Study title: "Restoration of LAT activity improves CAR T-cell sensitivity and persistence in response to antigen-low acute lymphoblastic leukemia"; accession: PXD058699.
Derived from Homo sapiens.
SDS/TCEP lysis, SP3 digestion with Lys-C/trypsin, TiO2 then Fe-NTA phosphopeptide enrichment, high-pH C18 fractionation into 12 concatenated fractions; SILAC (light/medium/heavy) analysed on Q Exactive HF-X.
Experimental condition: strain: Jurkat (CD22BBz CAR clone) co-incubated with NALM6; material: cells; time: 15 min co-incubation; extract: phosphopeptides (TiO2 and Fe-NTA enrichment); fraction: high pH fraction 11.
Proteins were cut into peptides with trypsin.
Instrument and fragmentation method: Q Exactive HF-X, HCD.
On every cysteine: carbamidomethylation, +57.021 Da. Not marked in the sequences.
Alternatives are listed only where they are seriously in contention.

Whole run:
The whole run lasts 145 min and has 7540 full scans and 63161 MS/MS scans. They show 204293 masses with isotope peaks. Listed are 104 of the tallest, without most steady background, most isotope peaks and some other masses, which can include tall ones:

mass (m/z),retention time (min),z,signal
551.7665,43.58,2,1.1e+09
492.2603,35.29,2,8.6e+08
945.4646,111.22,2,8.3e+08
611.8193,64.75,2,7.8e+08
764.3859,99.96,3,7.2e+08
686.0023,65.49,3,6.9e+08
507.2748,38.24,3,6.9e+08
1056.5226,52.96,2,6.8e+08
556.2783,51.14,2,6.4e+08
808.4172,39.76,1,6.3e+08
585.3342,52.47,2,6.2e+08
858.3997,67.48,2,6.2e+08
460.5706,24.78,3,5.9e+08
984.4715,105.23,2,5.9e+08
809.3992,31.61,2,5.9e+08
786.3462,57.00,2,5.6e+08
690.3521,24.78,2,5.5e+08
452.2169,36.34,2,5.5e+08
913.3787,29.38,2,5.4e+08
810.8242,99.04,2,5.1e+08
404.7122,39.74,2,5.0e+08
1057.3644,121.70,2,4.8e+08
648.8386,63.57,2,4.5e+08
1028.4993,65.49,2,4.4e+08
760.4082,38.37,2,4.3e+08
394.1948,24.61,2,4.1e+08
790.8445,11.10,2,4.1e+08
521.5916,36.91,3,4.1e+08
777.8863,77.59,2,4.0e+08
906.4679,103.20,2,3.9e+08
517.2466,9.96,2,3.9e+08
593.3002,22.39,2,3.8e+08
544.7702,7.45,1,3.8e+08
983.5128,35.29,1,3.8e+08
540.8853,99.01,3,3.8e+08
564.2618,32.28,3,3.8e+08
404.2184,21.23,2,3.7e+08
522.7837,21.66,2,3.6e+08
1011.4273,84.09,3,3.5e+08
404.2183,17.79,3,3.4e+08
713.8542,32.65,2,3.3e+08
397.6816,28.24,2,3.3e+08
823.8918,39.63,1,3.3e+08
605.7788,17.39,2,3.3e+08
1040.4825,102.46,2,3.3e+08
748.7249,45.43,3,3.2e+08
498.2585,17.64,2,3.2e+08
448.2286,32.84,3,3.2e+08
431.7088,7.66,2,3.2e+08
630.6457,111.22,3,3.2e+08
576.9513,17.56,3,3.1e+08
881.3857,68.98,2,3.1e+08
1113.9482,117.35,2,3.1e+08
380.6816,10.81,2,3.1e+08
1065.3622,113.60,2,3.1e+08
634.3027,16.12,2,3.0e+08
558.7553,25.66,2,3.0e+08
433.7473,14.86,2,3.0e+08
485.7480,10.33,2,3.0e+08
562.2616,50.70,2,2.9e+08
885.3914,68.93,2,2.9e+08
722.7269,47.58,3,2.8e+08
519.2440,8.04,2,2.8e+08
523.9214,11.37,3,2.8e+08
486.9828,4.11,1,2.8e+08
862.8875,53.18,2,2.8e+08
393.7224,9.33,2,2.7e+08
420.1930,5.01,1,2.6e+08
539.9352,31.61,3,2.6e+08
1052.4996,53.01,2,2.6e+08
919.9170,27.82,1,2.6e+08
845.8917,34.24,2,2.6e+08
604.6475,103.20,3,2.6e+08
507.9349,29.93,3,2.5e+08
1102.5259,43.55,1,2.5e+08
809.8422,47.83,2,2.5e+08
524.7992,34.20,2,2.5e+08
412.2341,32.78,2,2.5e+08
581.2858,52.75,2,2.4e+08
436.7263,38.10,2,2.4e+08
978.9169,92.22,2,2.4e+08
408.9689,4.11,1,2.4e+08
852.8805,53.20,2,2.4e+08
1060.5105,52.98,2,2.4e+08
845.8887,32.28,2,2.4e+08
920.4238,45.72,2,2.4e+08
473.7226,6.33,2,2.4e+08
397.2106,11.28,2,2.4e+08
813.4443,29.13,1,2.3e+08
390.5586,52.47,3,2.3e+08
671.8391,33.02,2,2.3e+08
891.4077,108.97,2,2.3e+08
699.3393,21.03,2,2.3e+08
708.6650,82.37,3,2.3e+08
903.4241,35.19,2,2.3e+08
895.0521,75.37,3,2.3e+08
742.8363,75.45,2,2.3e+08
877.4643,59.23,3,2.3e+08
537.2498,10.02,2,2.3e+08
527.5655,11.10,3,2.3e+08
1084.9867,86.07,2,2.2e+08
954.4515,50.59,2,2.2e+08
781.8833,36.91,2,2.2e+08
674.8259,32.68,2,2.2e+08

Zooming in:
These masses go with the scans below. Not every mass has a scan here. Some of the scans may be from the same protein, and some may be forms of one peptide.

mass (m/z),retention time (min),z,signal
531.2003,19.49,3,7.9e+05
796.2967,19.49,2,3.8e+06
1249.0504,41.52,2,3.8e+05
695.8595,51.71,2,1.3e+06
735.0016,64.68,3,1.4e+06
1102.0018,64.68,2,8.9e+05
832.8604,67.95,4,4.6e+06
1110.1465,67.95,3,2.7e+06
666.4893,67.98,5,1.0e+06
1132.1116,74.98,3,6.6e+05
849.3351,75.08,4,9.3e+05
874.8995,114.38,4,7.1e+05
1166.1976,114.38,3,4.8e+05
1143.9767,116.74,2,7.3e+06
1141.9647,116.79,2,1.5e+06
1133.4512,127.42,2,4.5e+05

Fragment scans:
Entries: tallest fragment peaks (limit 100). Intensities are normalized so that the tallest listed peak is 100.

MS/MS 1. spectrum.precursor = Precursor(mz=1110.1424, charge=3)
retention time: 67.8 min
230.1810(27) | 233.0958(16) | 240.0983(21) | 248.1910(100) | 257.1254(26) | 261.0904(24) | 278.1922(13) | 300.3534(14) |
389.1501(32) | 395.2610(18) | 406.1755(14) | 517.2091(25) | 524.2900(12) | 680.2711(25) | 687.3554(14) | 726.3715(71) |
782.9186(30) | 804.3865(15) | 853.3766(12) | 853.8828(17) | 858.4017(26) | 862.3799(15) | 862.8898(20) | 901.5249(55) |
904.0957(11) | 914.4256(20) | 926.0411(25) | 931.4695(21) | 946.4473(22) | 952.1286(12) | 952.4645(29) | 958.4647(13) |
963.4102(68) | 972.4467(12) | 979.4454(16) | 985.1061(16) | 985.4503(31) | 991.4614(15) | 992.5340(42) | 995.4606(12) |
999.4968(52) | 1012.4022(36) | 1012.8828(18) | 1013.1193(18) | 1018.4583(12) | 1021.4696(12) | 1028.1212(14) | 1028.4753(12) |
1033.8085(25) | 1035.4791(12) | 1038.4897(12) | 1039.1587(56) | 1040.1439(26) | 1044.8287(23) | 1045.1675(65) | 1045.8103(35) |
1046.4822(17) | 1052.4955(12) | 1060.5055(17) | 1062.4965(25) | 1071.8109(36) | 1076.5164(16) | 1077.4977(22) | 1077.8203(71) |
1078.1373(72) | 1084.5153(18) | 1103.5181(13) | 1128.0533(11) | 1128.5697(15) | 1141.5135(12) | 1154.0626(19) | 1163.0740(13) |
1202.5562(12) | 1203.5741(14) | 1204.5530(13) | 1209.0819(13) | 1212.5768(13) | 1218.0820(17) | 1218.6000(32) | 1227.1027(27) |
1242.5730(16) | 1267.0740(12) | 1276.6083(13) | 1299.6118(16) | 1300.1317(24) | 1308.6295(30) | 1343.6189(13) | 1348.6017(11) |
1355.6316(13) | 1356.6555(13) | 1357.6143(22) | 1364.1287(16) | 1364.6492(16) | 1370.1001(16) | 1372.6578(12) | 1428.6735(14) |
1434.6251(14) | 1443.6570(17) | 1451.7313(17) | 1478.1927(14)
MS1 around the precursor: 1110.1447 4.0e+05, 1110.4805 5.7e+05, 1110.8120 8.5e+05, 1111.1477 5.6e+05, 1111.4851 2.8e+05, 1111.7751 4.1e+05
Top hit: MEQQYES(+79.97)S(+79.97)SDGTEK(+4.03)LPER(+6.02)EEICHFPK(+4.03) (55%); alternatively MEQQYES(+79.97)SS(+79.97)DGTEK(+4.03)LPER(+6.02)EEICHFPK(+4.03) (30%)
The site of the modification is ambiguous.
Assignments (first sequence): 248.1910: y2; 395.2610: y3; 1451.7313: y11; 726.3715: y11^2; 782.9186: y12^2; 992.5340: y16^2; 261.0904: b2; 389.1501: b3; 517.2091: b4; 680.2711: b5; 230.1810: y2-18; 1046.4822: y8-17; 1357.6143: y22-98^2; 233.0958: a2; 1077.4977: precursor-98^3

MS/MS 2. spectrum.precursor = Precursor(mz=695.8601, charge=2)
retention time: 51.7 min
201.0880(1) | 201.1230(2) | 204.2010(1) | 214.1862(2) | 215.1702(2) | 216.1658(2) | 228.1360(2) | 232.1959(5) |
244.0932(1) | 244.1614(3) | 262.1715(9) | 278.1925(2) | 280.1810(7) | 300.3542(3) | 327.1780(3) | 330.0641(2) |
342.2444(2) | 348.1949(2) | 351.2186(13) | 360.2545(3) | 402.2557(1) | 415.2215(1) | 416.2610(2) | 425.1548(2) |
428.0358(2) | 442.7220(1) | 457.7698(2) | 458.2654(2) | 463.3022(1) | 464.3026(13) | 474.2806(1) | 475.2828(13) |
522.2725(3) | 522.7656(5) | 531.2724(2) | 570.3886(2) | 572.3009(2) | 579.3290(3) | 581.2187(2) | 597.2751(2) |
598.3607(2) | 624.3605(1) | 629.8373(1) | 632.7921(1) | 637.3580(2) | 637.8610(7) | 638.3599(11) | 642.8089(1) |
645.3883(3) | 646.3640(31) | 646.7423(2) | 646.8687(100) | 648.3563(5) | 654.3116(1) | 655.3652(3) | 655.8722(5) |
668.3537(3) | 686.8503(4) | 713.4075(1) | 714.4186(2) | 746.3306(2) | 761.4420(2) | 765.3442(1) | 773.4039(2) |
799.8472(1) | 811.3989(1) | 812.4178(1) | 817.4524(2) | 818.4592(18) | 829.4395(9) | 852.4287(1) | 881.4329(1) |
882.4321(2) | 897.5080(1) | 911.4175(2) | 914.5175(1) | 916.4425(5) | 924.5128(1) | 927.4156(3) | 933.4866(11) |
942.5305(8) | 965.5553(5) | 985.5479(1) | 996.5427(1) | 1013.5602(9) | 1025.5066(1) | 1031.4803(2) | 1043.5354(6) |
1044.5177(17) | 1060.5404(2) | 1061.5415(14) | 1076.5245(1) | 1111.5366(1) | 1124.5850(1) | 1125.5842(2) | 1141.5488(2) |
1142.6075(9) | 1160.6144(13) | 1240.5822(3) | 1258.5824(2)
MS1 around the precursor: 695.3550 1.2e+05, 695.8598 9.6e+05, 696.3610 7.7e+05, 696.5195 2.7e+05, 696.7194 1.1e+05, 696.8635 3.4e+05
Top hit: K(+4.03)VQDGLS(+79.97)DIAEK(+4.03) (99%)
Assignments: 280.1810: y2; 351.2186: y3; 464.3026: y4; 579.3290: y5; 746.3306: y6; 916.4425: y8; 1258.5824: y11; 232.1959: b2; 360.2545: b3; 475.2828: b4; 645.3883: b6; 927.4156: b8; 1111.5366: b10; 1240.5822: b11; 262.1715: y2-18; 648.3563: y6-98; 761.4420: y7-98; 818.4592: y8-98; 933.4866: y9-98; 1061.5415: y10-98; 531.2724: y10-98^2; 1160.6144: y11-98; 214.1862: b2-18; 215.1702: b2-17; 342.2444: b3-18; 829.4395: b8-98; 415.2215: b8-98^2; 942.5305: b9-98; 1013.5602: b10-98; 1142.6075: b11-98; 204.2010: a2; 646.8687: precursor-98^2; 686.8503: precursor-18^2; 201.0880: AE internal; 228.1360: VQ internal; 244.0932: QD internal

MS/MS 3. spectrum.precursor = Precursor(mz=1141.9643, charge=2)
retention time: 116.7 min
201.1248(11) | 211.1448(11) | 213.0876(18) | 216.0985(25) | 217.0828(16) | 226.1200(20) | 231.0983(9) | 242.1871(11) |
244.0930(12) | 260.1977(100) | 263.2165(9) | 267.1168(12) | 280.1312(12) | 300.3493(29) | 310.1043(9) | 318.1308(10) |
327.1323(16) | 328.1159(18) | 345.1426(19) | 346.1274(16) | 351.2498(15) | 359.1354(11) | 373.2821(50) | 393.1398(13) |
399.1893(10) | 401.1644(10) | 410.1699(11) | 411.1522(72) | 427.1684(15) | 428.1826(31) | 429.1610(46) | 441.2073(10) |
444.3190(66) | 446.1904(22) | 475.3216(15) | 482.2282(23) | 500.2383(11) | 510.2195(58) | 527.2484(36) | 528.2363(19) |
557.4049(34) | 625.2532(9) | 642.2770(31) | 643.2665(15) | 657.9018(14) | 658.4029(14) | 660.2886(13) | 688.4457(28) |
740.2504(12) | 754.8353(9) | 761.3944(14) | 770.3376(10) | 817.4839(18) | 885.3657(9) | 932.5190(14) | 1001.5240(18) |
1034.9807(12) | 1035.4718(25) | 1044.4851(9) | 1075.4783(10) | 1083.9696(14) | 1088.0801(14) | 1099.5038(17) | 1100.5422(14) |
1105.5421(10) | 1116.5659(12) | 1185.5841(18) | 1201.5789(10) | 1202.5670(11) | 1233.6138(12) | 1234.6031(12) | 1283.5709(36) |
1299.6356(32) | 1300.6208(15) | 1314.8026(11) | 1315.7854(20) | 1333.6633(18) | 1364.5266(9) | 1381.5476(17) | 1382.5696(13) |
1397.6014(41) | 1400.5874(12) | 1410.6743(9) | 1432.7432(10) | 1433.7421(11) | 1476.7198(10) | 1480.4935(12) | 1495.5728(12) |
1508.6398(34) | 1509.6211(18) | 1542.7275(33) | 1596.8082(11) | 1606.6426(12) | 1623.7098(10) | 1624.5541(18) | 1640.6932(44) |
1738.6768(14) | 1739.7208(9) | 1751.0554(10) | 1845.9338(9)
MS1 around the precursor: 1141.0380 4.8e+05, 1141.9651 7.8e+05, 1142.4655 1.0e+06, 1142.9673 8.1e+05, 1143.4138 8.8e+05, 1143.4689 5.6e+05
Top hit: QSETVDQNS(+79.97)DS(+79.97)DEMLAILK (99%)
Assignments: 260.1977: y2; 373.2821: y3; 444.3190: y4; 557.4049: y5; 688.4457: y6; 817.4839: y7; 932.5190: y8; 1099.5038: y9; 1381.5476: y11; 1495.5728: y12; 1738.6768: y14; 216.0985: b2; 345.1426: b3; 446.1904: b4; 660.2886: b6; 242.1871: y2-18; 1001.5240: y9-98; 1116.5659: y10-98; 1283.5709: y11-98; 1364.5266: y11-17; 1397.6014: y12-98; 1640.6932: y14-98; 327.1323: b3-18; 328.1159: b3-17; 428.1826: b4-18; 429.1610: b4-17; 527.2484: b5-18; 528.2363: b5-17; 642.2770: b6-18; 643.2665: b6-17; 770.3376: b7-18; 885.3657: b8-17; 201.1248: TV internal; 213.0876: ET-18 internal; 217.0828: SE internal; 231.0983: ET internal; 244.0930: DQ internal; 318.1308: SET internal

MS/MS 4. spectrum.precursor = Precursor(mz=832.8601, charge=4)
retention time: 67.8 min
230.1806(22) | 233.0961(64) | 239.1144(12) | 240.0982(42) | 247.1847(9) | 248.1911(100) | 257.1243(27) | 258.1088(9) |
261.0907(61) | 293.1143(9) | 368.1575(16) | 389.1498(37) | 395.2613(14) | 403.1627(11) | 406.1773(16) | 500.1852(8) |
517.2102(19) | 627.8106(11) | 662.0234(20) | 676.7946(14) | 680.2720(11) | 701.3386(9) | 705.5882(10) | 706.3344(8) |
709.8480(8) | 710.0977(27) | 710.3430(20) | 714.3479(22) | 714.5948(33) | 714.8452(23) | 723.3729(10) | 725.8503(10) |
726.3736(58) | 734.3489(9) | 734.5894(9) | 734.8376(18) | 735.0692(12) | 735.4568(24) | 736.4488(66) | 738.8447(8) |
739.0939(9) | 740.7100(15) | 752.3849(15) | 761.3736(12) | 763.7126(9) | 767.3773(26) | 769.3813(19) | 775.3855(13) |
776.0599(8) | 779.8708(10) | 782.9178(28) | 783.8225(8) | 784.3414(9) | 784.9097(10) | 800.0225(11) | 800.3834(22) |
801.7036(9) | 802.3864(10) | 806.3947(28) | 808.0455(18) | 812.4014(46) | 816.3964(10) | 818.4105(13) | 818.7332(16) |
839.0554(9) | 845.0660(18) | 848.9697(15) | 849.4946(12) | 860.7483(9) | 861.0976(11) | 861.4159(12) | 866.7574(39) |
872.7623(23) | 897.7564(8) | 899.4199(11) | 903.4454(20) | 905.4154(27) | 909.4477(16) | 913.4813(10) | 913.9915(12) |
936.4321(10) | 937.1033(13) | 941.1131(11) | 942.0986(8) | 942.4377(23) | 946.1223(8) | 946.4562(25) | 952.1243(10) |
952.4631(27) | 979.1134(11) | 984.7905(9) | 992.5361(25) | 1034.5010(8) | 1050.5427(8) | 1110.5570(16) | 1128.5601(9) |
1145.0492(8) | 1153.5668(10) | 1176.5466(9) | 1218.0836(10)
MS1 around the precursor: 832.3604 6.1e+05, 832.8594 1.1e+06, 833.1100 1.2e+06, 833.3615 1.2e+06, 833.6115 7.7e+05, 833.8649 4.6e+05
Top hit: MEQQYES(+79.97)S(+79.97)SDGTEK(+4.03)LPER(+6.02)EEICHFPK(+4.03) (35%); alternatively MEQQYES(+79.97)SS(+79.97)DGTEK(+4.03)LPER(+6.02)EEICHFPK(+4.03) (25%); alternatively MEQQYESS(+79.97)S(+79.97)DGTEK(+4.03)LPER(+6.02)EEICHFPK(+4.03) (25%)
The site of the modification is ambiguous.
Assignments (first sequence): 248.1911: y2; 395.2613: y3; 726.3736: y11^2; 782.9178: y12^2; 848.9697: y13^2; 992.5361: y16^2; 662.0234: y16^3; 261.0907: b2; 389.1498: b3; 517.2102: b4; 680.2720: b5; 230.1806: y2-18; 500.1852: b4-17; 233.0961: a2; 403.1627: EIC internal

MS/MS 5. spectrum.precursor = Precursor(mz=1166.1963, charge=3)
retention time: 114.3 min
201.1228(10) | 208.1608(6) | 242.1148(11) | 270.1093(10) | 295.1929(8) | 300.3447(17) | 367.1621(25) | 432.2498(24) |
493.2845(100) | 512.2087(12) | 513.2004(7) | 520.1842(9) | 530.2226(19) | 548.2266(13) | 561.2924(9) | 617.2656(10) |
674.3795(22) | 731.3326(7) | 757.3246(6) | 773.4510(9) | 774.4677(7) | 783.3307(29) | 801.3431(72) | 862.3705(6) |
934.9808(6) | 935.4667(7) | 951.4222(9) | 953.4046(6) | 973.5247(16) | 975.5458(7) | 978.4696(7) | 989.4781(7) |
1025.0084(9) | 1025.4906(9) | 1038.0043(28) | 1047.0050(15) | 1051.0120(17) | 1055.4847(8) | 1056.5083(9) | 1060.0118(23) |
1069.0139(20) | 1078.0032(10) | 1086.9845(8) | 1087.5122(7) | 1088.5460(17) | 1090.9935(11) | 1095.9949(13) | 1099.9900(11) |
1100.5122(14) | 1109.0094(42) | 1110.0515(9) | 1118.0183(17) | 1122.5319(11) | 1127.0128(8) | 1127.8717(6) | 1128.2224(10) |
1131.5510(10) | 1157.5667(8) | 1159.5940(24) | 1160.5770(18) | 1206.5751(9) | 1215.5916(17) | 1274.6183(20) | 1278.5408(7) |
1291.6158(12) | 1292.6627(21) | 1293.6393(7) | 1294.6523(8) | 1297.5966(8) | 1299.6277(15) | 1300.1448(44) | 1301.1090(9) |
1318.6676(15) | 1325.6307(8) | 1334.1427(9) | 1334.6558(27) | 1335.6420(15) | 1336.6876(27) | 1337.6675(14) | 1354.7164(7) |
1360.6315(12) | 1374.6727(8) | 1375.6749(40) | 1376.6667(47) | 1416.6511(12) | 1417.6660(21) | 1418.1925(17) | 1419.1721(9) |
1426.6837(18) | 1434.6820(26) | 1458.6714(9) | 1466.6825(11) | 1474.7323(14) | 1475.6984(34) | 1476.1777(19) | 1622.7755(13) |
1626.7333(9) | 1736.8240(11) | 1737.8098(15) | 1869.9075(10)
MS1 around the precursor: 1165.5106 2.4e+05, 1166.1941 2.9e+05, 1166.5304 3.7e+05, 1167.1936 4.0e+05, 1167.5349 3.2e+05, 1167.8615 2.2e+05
Top hit: ATSSSNPSS(+79.97)PAPDWYK(+4.03)DFVTDADAEVLEHSGK(+4.03) (90%)
Assignments: 208.1608: y2; 295.1929: y3; 432.2498: y4; 561.2924: y5; 674.3795: y6; 773.4510: y7; 973.5247: y9; 1088.5460: y10; 1159.5940: y11; 1274.6183: y12; 1375.6749: y13; 1474.7323: y14; 1736.8240: y16; 934.9808: y17^2; 1215.5916: y21^2; 1299.6277: y23^2; 548.2266: b6; 1206.5751: y21-18^2; 1334.1427: y24-98^2; 1417.6660: y25-18^2; 1466.6825: y26-17^2; 242.1148: b3-18; 530.2226: b6-18; 801.3431: b9-98; 520.1842: PSS(+79.97)PA internal; 1334.6558: y24-98^2 iso1; 1376.6667: y13 iso1

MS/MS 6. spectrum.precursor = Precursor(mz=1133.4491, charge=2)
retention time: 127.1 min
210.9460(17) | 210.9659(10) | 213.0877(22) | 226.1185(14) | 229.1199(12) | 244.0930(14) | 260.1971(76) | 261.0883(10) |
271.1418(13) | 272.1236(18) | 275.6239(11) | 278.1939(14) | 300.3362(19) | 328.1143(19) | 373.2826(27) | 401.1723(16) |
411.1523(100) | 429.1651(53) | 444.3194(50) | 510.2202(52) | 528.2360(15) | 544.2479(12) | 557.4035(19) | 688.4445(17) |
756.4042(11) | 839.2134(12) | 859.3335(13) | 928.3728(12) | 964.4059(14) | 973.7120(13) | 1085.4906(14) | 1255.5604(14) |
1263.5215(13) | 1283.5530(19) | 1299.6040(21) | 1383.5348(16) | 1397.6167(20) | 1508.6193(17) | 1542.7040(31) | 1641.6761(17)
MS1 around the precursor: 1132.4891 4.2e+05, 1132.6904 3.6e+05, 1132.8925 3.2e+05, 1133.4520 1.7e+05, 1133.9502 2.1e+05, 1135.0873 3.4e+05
Compared with scan 3, the neutral mass is about 17.03 Da lighter. Shared peaks include that scan's y2, y3, y4, y5 and y6. Moved by the same mass: that scan's b3 to 328.1143, b4 to 429.1651.
Top hit: (-17.03)-QSETVDQNS(+79.97)DS(+79.97)DEMLAILK (99%)
Assignments: 260.1971: y2; 373.2826: y3; 444.3194: y4; 557.4035: y5; 688.4445: y6; 328.1143: b3; 429.1651: b4; 528.2360: b5; 1283.5530: y11-98; 1397.6167: y12-98; 411.1523: b4-18; 510.2202: b5-18; 244.0930: DQ internal

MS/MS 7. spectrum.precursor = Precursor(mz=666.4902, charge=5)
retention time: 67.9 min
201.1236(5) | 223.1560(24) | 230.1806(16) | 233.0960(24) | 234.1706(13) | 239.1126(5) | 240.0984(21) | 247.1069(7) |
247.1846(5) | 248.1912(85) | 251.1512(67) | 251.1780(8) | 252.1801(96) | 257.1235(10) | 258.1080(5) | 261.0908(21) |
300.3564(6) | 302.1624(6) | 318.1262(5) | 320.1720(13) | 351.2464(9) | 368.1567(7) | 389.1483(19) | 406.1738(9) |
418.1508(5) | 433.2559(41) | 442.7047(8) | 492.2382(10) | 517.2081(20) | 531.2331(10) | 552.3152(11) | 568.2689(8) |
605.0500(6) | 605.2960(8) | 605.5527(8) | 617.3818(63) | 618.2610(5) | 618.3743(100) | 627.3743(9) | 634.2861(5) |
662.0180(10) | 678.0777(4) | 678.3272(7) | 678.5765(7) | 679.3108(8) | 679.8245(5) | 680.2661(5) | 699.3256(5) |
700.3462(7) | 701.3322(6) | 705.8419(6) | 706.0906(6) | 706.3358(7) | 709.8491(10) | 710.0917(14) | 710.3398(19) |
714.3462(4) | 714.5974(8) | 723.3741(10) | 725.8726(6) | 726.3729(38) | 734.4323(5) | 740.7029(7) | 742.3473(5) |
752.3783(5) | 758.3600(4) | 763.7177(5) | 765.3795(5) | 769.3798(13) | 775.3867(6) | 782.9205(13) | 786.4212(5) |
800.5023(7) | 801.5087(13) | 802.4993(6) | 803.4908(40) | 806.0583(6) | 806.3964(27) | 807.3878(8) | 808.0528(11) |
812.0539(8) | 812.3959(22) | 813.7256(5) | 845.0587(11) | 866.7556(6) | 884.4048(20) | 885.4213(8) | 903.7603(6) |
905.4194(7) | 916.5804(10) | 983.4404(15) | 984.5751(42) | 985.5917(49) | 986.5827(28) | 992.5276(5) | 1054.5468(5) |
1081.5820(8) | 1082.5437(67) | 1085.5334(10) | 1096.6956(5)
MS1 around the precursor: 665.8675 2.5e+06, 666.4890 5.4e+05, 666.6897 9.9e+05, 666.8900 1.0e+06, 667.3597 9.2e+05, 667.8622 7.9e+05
Top hit: MEQQYES(+79.97)S(+79.97)SDGTEK(+4.03)LPER(+6.02)EEICHFPK(+4.03) (30%); alternatively MEQQYES(+79.97)SS(+79.97)DGTEK(+4.03)LPER(+6.02)EEICHFPK(+4.03) (25%); alternatively MEQQYESS(+79.97)S(+79.97)DGTEK(+4.03)LPER(+6.02)EEICHFPK(+4.03) (20%)
The site of the modification is ambiguous.
Assignments (first sequence): 248.1912: y2; 726.3729: y11^2; 782.9205: y12^2; 992.5276: y16^2; 662.0180: y16^3; 261.0908: b2; 389.1483: b3; 517.2081: b4; 680.2661: b5; 230.1806: y2-18; 233.0960: a2

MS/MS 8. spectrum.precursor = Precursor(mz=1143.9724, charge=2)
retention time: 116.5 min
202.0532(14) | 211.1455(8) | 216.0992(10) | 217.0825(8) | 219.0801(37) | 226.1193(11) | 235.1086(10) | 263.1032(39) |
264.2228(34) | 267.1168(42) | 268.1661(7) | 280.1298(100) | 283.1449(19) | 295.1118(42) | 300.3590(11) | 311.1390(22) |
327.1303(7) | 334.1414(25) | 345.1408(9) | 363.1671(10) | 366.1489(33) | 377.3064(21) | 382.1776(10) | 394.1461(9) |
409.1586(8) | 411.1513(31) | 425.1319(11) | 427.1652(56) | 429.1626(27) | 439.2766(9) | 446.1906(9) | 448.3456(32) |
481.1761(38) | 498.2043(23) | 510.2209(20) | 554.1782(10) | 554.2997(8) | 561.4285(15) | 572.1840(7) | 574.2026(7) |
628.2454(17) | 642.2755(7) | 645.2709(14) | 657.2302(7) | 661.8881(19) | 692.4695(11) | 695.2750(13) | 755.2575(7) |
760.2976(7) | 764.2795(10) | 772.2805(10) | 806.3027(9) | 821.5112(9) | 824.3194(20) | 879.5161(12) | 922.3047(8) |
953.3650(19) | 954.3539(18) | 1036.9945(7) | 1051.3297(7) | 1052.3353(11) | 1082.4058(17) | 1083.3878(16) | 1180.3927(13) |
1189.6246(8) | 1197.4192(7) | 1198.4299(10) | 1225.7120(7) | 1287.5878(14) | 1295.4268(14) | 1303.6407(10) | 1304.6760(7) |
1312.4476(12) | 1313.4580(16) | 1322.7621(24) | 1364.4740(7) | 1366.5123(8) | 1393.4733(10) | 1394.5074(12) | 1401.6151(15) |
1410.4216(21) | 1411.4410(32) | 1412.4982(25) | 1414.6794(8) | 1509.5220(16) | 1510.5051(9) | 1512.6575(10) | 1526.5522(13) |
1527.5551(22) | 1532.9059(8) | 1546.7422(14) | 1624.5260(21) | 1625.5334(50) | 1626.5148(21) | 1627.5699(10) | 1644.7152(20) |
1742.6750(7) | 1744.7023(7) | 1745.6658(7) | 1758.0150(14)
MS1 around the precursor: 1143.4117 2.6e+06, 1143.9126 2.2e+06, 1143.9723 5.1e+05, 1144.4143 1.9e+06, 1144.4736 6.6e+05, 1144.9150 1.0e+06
Relative to scan 3, this peptide measures about 4.02 Da heavier. Shared peaks include that scan's b2, b3 and b4. Moved by the same mass: that scan's y3 to 377.3064, y4 to 448.3456, y5 to 561.4285, y6 to 692.4695, y7 to 821.5112.
Top hit: QSETVDQNS(+79.97)DS(+79.97)DEMLAILK(+4.03) (90%)
Assignments: 264.2228: y2; 377.3064: y3; 448.3456: y4; 561.4285: y5; 692.4695: y6; 821.5112: y7; 216.0992: b2; 345.1408: b3; 446.1906: b4; 1287.5878: y11-98; 1644.7152: y14-98; 327.1303: b3-18; 429.1626: b4-17; 642.2755: b6-18

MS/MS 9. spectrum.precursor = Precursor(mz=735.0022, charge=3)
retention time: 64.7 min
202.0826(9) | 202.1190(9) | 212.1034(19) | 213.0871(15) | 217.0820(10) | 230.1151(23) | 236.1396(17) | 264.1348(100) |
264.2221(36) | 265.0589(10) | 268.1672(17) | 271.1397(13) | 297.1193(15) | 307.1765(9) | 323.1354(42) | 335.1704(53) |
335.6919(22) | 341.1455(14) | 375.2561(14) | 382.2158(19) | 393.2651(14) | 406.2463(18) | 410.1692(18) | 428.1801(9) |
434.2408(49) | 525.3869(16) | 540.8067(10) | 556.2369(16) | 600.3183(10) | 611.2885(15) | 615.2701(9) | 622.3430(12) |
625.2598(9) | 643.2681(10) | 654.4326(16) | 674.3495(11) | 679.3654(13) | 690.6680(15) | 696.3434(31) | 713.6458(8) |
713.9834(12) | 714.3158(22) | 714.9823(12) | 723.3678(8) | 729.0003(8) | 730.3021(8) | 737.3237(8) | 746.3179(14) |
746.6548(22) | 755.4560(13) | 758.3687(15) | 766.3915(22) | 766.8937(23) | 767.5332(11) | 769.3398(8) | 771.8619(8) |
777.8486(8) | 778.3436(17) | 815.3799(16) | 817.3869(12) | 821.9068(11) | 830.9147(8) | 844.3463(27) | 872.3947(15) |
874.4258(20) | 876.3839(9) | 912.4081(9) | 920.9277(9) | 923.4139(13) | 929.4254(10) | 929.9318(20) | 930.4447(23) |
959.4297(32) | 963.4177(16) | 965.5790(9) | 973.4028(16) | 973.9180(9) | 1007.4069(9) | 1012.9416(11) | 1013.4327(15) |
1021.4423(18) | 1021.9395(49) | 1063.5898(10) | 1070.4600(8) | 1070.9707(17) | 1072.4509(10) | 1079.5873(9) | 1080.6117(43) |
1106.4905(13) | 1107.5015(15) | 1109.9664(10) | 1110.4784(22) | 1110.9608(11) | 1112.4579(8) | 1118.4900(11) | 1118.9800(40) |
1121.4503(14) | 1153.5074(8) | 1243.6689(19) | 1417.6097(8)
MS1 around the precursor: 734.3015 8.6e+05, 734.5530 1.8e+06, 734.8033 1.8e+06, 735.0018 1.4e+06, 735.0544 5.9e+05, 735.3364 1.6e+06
Top hit: QTQSESSNYDS(+79.97)ELEK(+4.03)EIK(+4.03) (99%)
Assignments: 264.2221: y2; 393.2651: y3; 525.3869: y4; 654.4326: y5; 771.8619: y12^2; 815.3799: y13^2; 923.4139: y15^2; 230.1151: b2; 375.2561: y3-18; 965.5790: y8-98; 1080.6117: y9-98; 540.8067: y9-98^2; 1243.6689: y10-98; 622.3430: y10-98^2; 679.3654: y11-98^2; 766.3915: y13-98^2; 830.9147: y14-98^2; 874.4258: y15-98^2; 212.1034: b2-18; 213.0871: b2-17; 341.1455: b3-17; 428.1801: b4-17; 556.2369: b5-18; 643.2681: b6-18; 730.3021: b7-18; 844.3463: b8-18; 1007.4069: b9-18; 202.1190: a2; 729.0003: precursor-18^3; 766.8937: y13-98^2 iso1

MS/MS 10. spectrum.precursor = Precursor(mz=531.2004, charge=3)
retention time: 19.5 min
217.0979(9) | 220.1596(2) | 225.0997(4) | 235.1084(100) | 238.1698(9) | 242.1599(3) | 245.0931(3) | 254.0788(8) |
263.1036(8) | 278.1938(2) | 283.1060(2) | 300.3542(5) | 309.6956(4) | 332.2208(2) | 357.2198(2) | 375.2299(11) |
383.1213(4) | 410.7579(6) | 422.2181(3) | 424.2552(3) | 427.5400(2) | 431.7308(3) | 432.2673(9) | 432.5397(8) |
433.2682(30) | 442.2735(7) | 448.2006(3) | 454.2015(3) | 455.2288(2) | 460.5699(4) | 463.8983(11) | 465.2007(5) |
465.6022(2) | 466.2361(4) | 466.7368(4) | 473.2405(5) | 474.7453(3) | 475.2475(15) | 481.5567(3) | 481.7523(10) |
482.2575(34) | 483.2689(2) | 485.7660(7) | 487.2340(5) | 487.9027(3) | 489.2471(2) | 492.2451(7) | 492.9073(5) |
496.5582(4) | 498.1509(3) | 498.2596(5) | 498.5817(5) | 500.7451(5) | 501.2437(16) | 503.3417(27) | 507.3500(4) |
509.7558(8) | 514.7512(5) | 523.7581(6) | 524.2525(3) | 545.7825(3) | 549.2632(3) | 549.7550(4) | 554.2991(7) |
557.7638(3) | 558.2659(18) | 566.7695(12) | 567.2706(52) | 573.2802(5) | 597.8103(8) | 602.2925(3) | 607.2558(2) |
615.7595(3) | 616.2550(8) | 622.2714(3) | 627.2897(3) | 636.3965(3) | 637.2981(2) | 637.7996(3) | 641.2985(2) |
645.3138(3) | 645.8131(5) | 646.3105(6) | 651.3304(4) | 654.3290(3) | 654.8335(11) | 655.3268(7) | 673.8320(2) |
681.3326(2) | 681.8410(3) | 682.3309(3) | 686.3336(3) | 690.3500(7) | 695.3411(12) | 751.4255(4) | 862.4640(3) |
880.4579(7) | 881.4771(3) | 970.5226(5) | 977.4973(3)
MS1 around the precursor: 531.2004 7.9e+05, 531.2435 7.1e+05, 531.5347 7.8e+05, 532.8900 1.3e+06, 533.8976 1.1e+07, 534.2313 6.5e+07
Top hit: DFDS(+79.97)S(+79.97)EDEK(+4.03)HSK(+4.03) (95%)
Assignments: 238.1698: y2; 375.2299: y3; 507.3500: y4; 636.3965: y5; 751.4255: y6; 880.4579: y7; 263.1036: b2; 220.1596: y2-18; 357.2198: y3-18; 309.6956: y5-18^2; 862.4640: y7-18; 431.7308: y7-18^2; 475.2475: y8-98^2; 616.2550: y10-98^2; 245.0931: b2-18; 235.1084: a2

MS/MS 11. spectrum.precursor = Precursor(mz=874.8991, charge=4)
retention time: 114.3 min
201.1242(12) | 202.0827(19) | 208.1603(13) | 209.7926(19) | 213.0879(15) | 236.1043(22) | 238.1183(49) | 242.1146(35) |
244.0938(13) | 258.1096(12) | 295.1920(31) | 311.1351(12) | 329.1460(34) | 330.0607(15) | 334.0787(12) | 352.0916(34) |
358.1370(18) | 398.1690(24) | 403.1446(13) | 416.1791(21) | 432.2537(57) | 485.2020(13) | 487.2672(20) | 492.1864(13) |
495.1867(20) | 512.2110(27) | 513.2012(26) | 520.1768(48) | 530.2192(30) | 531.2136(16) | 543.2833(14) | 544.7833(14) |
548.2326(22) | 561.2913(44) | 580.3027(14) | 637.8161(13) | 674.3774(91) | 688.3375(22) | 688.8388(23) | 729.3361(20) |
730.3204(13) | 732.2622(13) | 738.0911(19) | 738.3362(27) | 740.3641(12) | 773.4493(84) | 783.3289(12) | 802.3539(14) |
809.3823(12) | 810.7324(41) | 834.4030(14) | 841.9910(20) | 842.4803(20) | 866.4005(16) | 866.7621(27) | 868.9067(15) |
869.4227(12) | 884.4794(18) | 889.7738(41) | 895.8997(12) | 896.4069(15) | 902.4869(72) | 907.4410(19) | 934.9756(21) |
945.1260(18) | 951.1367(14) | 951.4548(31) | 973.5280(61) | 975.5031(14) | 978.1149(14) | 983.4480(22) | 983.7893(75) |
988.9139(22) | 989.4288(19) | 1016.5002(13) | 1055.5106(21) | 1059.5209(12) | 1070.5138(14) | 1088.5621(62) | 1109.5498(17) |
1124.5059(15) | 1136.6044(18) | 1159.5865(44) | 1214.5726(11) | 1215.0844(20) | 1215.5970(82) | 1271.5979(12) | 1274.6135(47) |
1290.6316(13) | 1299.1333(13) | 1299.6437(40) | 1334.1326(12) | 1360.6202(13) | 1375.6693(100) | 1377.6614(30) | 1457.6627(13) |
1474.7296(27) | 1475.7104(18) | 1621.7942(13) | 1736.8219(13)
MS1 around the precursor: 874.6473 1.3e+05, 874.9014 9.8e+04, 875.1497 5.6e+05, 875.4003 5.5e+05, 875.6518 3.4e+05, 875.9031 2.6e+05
Same neutral mass as scan 5, at another charge and at about the same time. Shared peaks include that scan's y11, y12, y13, y14, y16, y17^2, y21^2 and y23^2.
Top hit: ATSSSNPSS(+79.97)PAPDWYK(+4.03)DFVTDADAEVLEHSGK(+4.03) (90%); alternatively ATSSSNPS(+79.97)SPAPDWYK(+4.03)DFVTDADAEVLEHSGK(+4.03) (5%)
The site of the modification is ambiguous.
Assignments (first sequence): 208.1603: y2; 295.1920: y3; 432.2537: y4; 561.2913: y5; 674.3774: y6; 773.4493: y7; 902.4869: y8; 973.5280: y9; 487.2672: y9^2; 1088.5621: y10; 544.7833: y10^2; 1159.5865: y11; 580.3027: y11^2; 1274.6135: y12; 637.8161: y12^2; 1375.6693: y13; 688.3375: y13^2; 1474.7296: y14; 1621.7942: y15; 1736.8219: y16; 868.9067: y16^2; 934.9756: y17^2; 1016.5002: y18^2; 1109.5498: y19^2; 1215.5970: y21^2; 810.7324: y21^3; 834.4030: y22^3; 1299.6437: y23^2; 866.7621: y23^3; 983.7893: y26^3; 548.2326: b6; 543.2833: y5-18; 884.4794: y8-18; 1290.6316: y23-18^2; 1334.1326: y24-98^2; 1377.6614: y25-98^2; 242.1146: b3-18; 329.1460: b4-18; 416.1791: b5-18; 530.2192: b6-18; 531.2136: b6-17; 201.1242: VT internal; 202.0827: SN internal; 213.0879: PD internal; 258.1096: ADA internal; 334.0787: PSS(+79.97)-18 internal; 352.0916: PSS(+79.97) internal; 403.1446: TDAD internal; 730.3204: PAPDWY internal; 809.3823: PDWYK(+4.03)D internal; 688.8388: y13^2 iso1

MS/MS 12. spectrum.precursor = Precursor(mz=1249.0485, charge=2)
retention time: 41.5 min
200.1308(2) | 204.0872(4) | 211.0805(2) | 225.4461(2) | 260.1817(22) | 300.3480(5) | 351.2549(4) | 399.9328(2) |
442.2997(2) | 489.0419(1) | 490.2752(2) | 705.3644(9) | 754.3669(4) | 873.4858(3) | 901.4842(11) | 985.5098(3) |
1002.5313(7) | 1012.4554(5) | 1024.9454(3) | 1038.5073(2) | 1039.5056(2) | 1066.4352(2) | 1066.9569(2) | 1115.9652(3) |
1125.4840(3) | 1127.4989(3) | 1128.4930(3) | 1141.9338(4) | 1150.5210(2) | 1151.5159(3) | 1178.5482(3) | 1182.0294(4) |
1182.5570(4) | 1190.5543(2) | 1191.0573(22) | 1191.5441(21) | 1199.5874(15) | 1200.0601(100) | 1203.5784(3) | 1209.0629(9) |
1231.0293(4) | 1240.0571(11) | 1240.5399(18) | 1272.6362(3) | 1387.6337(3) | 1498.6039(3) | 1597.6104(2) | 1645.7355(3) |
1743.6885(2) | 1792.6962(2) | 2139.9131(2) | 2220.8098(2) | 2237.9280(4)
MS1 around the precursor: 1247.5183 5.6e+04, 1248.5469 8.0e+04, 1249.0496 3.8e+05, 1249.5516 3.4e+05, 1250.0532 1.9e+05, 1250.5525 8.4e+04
Top hit: R(+6.02)PTETNPVTS(+79.97)NSDEECNETVK(+4.03) (65%); alternatively R(+6.02)PTETNPVTSNS(+79.97)DEECNETVK(+4.03) (25%)
The site of the modification is ambiguous.
Assignments (first sequence): 351.2549: y3; 754.3669: y6; 1012.4554: y8; 1127.4989: y9; 1792.6962: y15; 2237.9280: y19; 260.1817: b2; 490.2752: b4; 705.3644: b6; 901.4842: b8; 1002.5313: b9; 1743.6885: b15; 1498.6039: y13-98; 2139.9131: y19-98; 985.5098: b9-17; 1151.5159: b10-18; 1272.6362: b12-98; 1387.6337: b13-98; 1645.7355: b15-98; 1024.9454: b18-98^2; 873.4858: a8; 1200.0601: precursor-98^2; 1240.0571: precursor-18^2; 1240.5399: precursor-17^2; 1128.4930: y9 iso1

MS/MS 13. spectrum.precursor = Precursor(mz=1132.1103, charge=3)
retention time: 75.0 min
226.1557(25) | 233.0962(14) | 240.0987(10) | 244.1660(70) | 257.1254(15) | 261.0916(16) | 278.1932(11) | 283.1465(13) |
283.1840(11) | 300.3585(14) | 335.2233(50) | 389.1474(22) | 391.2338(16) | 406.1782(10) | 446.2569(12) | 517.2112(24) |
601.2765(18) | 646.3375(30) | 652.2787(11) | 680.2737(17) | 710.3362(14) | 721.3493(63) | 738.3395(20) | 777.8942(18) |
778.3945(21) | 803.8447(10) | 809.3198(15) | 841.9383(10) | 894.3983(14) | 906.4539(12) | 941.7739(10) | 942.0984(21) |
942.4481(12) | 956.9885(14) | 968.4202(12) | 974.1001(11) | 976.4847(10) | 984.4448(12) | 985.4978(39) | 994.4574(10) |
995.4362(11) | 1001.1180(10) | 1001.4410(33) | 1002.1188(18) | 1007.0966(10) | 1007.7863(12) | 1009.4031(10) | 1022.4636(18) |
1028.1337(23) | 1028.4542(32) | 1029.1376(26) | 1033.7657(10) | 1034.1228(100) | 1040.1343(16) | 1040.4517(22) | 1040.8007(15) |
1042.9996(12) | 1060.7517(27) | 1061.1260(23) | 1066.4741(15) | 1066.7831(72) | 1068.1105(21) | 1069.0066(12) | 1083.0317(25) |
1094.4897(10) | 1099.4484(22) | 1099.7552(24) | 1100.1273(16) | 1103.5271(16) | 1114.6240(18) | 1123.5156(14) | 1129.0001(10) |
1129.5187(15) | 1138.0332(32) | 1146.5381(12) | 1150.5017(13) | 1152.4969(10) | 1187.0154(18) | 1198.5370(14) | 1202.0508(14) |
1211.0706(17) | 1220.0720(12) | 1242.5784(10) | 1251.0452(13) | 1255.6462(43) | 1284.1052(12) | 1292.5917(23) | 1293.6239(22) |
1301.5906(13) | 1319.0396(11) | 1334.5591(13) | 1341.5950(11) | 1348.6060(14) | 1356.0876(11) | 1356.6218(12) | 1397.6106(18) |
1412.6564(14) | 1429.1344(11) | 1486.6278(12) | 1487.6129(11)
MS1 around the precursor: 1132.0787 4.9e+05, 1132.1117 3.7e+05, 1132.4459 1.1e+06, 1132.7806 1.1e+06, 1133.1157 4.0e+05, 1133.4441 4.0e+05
Top hit: MEQQYES(+79.97)S(+79.97)S(+79.97)DGTEKLPEREEICHFPK (90%)
Assignments: 244.1660: y2; 391.2338: y3; 721.3493: y11^2; 777.8942: y12^2; 841.9383: y13^2; 906.4539: y14^2; 956.9885: y15^2; 985.4978: y16^2; 1042.9996: y17^2; 261.0916: b2; 389.1474: b3; 517.2112: b4; 680.2737: b5; 809.3198: b6; 226.1557: y2-18; 976.4847: y16-18^2; 233.0962: a2; 652.2787: a5; 1099.4484: precursor-98^3; 778.3945: y12^2 iso1

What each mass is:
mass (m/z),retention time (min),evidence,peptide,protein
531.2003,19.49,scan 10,DFDS(+79.97)S(+79.97)EDEK(+4.03)HSK(+4.03),ATRX
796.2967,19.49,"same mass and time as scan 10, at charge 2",DFDS(+79.97)S(+79.97)EDEK(+4.03)HSK(+4.03),ATRX
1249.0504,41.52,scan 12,R(+6.02)PTETNPVTS(+79.97)NSDEECNETVK(+4.03) (site uncertain),ATRX
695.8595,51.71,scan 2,K(+4.03)VQDGLS(+79.97)DIAEK(+4.03),ATRX
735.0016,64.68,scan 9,QTQSESSNYDS(+79.97)ELEK(+4.03)EIK(+4.03),ATRX
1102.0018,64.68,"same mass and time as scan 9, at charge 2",QTQSESSNYDS(+79.97)ELEK(+4.03)EIK(+4.03),ATRX
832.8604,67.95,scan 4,MEQQYES(+79.97)S(+79.97)SDGTEK(+4.03)LPER(+6.02)EEICHFPK(+4.03) (site uncertain),ATRX
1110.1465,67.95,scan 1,MEQQYES(+79.97)S(+79.97)SDGTEK(+4.03)LPER(+6.02)EEICHFPK(+4.03) (site uncertain),ATRX
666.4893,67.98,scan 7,MEQQYES(+79.97)S(+79.97)SDGTEK(+4.03)LPER(+6.02)EEICHFPK(+4.03) (only a guess),"ATRX, if the peptide is right"
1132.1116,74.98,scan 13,MEQQYES(+79.97)S(+79.97)S(+79.97)DGTEKLPEREEICHFPK,ATRX
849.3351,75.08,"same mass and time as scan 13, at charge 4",MEQQYES(+79.97)S(+79.97)S(+79.97)DGTEKLPEREEICHFPK,ATRX
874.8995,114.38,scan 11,ATSSSNPSS(+79.97)PAPDWYK(+4.03)DFVTDADAEVLEHSGK(+4.03) (site uncertain),ATRX
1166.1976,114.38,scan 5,ATSSSNPSS(+79.97)PAPDWYK(+4.03)DFVTDADAEVLEHSGK(+4.03),ATRX
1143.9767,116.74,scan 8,QSETVDQNS(+79.97)DS(+79.97)DEMLAILK(+4.03),ATRX
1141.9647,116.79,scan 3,QSETVDQNS(+79.97)DS(+79.97)DEMLAILK,ATRX
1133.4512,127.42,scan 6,(-17.03)-QSETVDQNS(+79.97)DS(+79.97)DEMLAILK,ATRX

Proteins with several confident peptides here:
- Scans 1, 2, 3, 4, 5, 6, 8, 9, 10, 11, 12 and 13: 7 peptides of Transcriptional regulator ATRX (ATRX, P46100). These scans cover residues 666-686, 721-739, 809-826, 846-857, 956-967, 1005-1030 and 1988-2019 of its 2492 residues. Scan 7 may belong here too.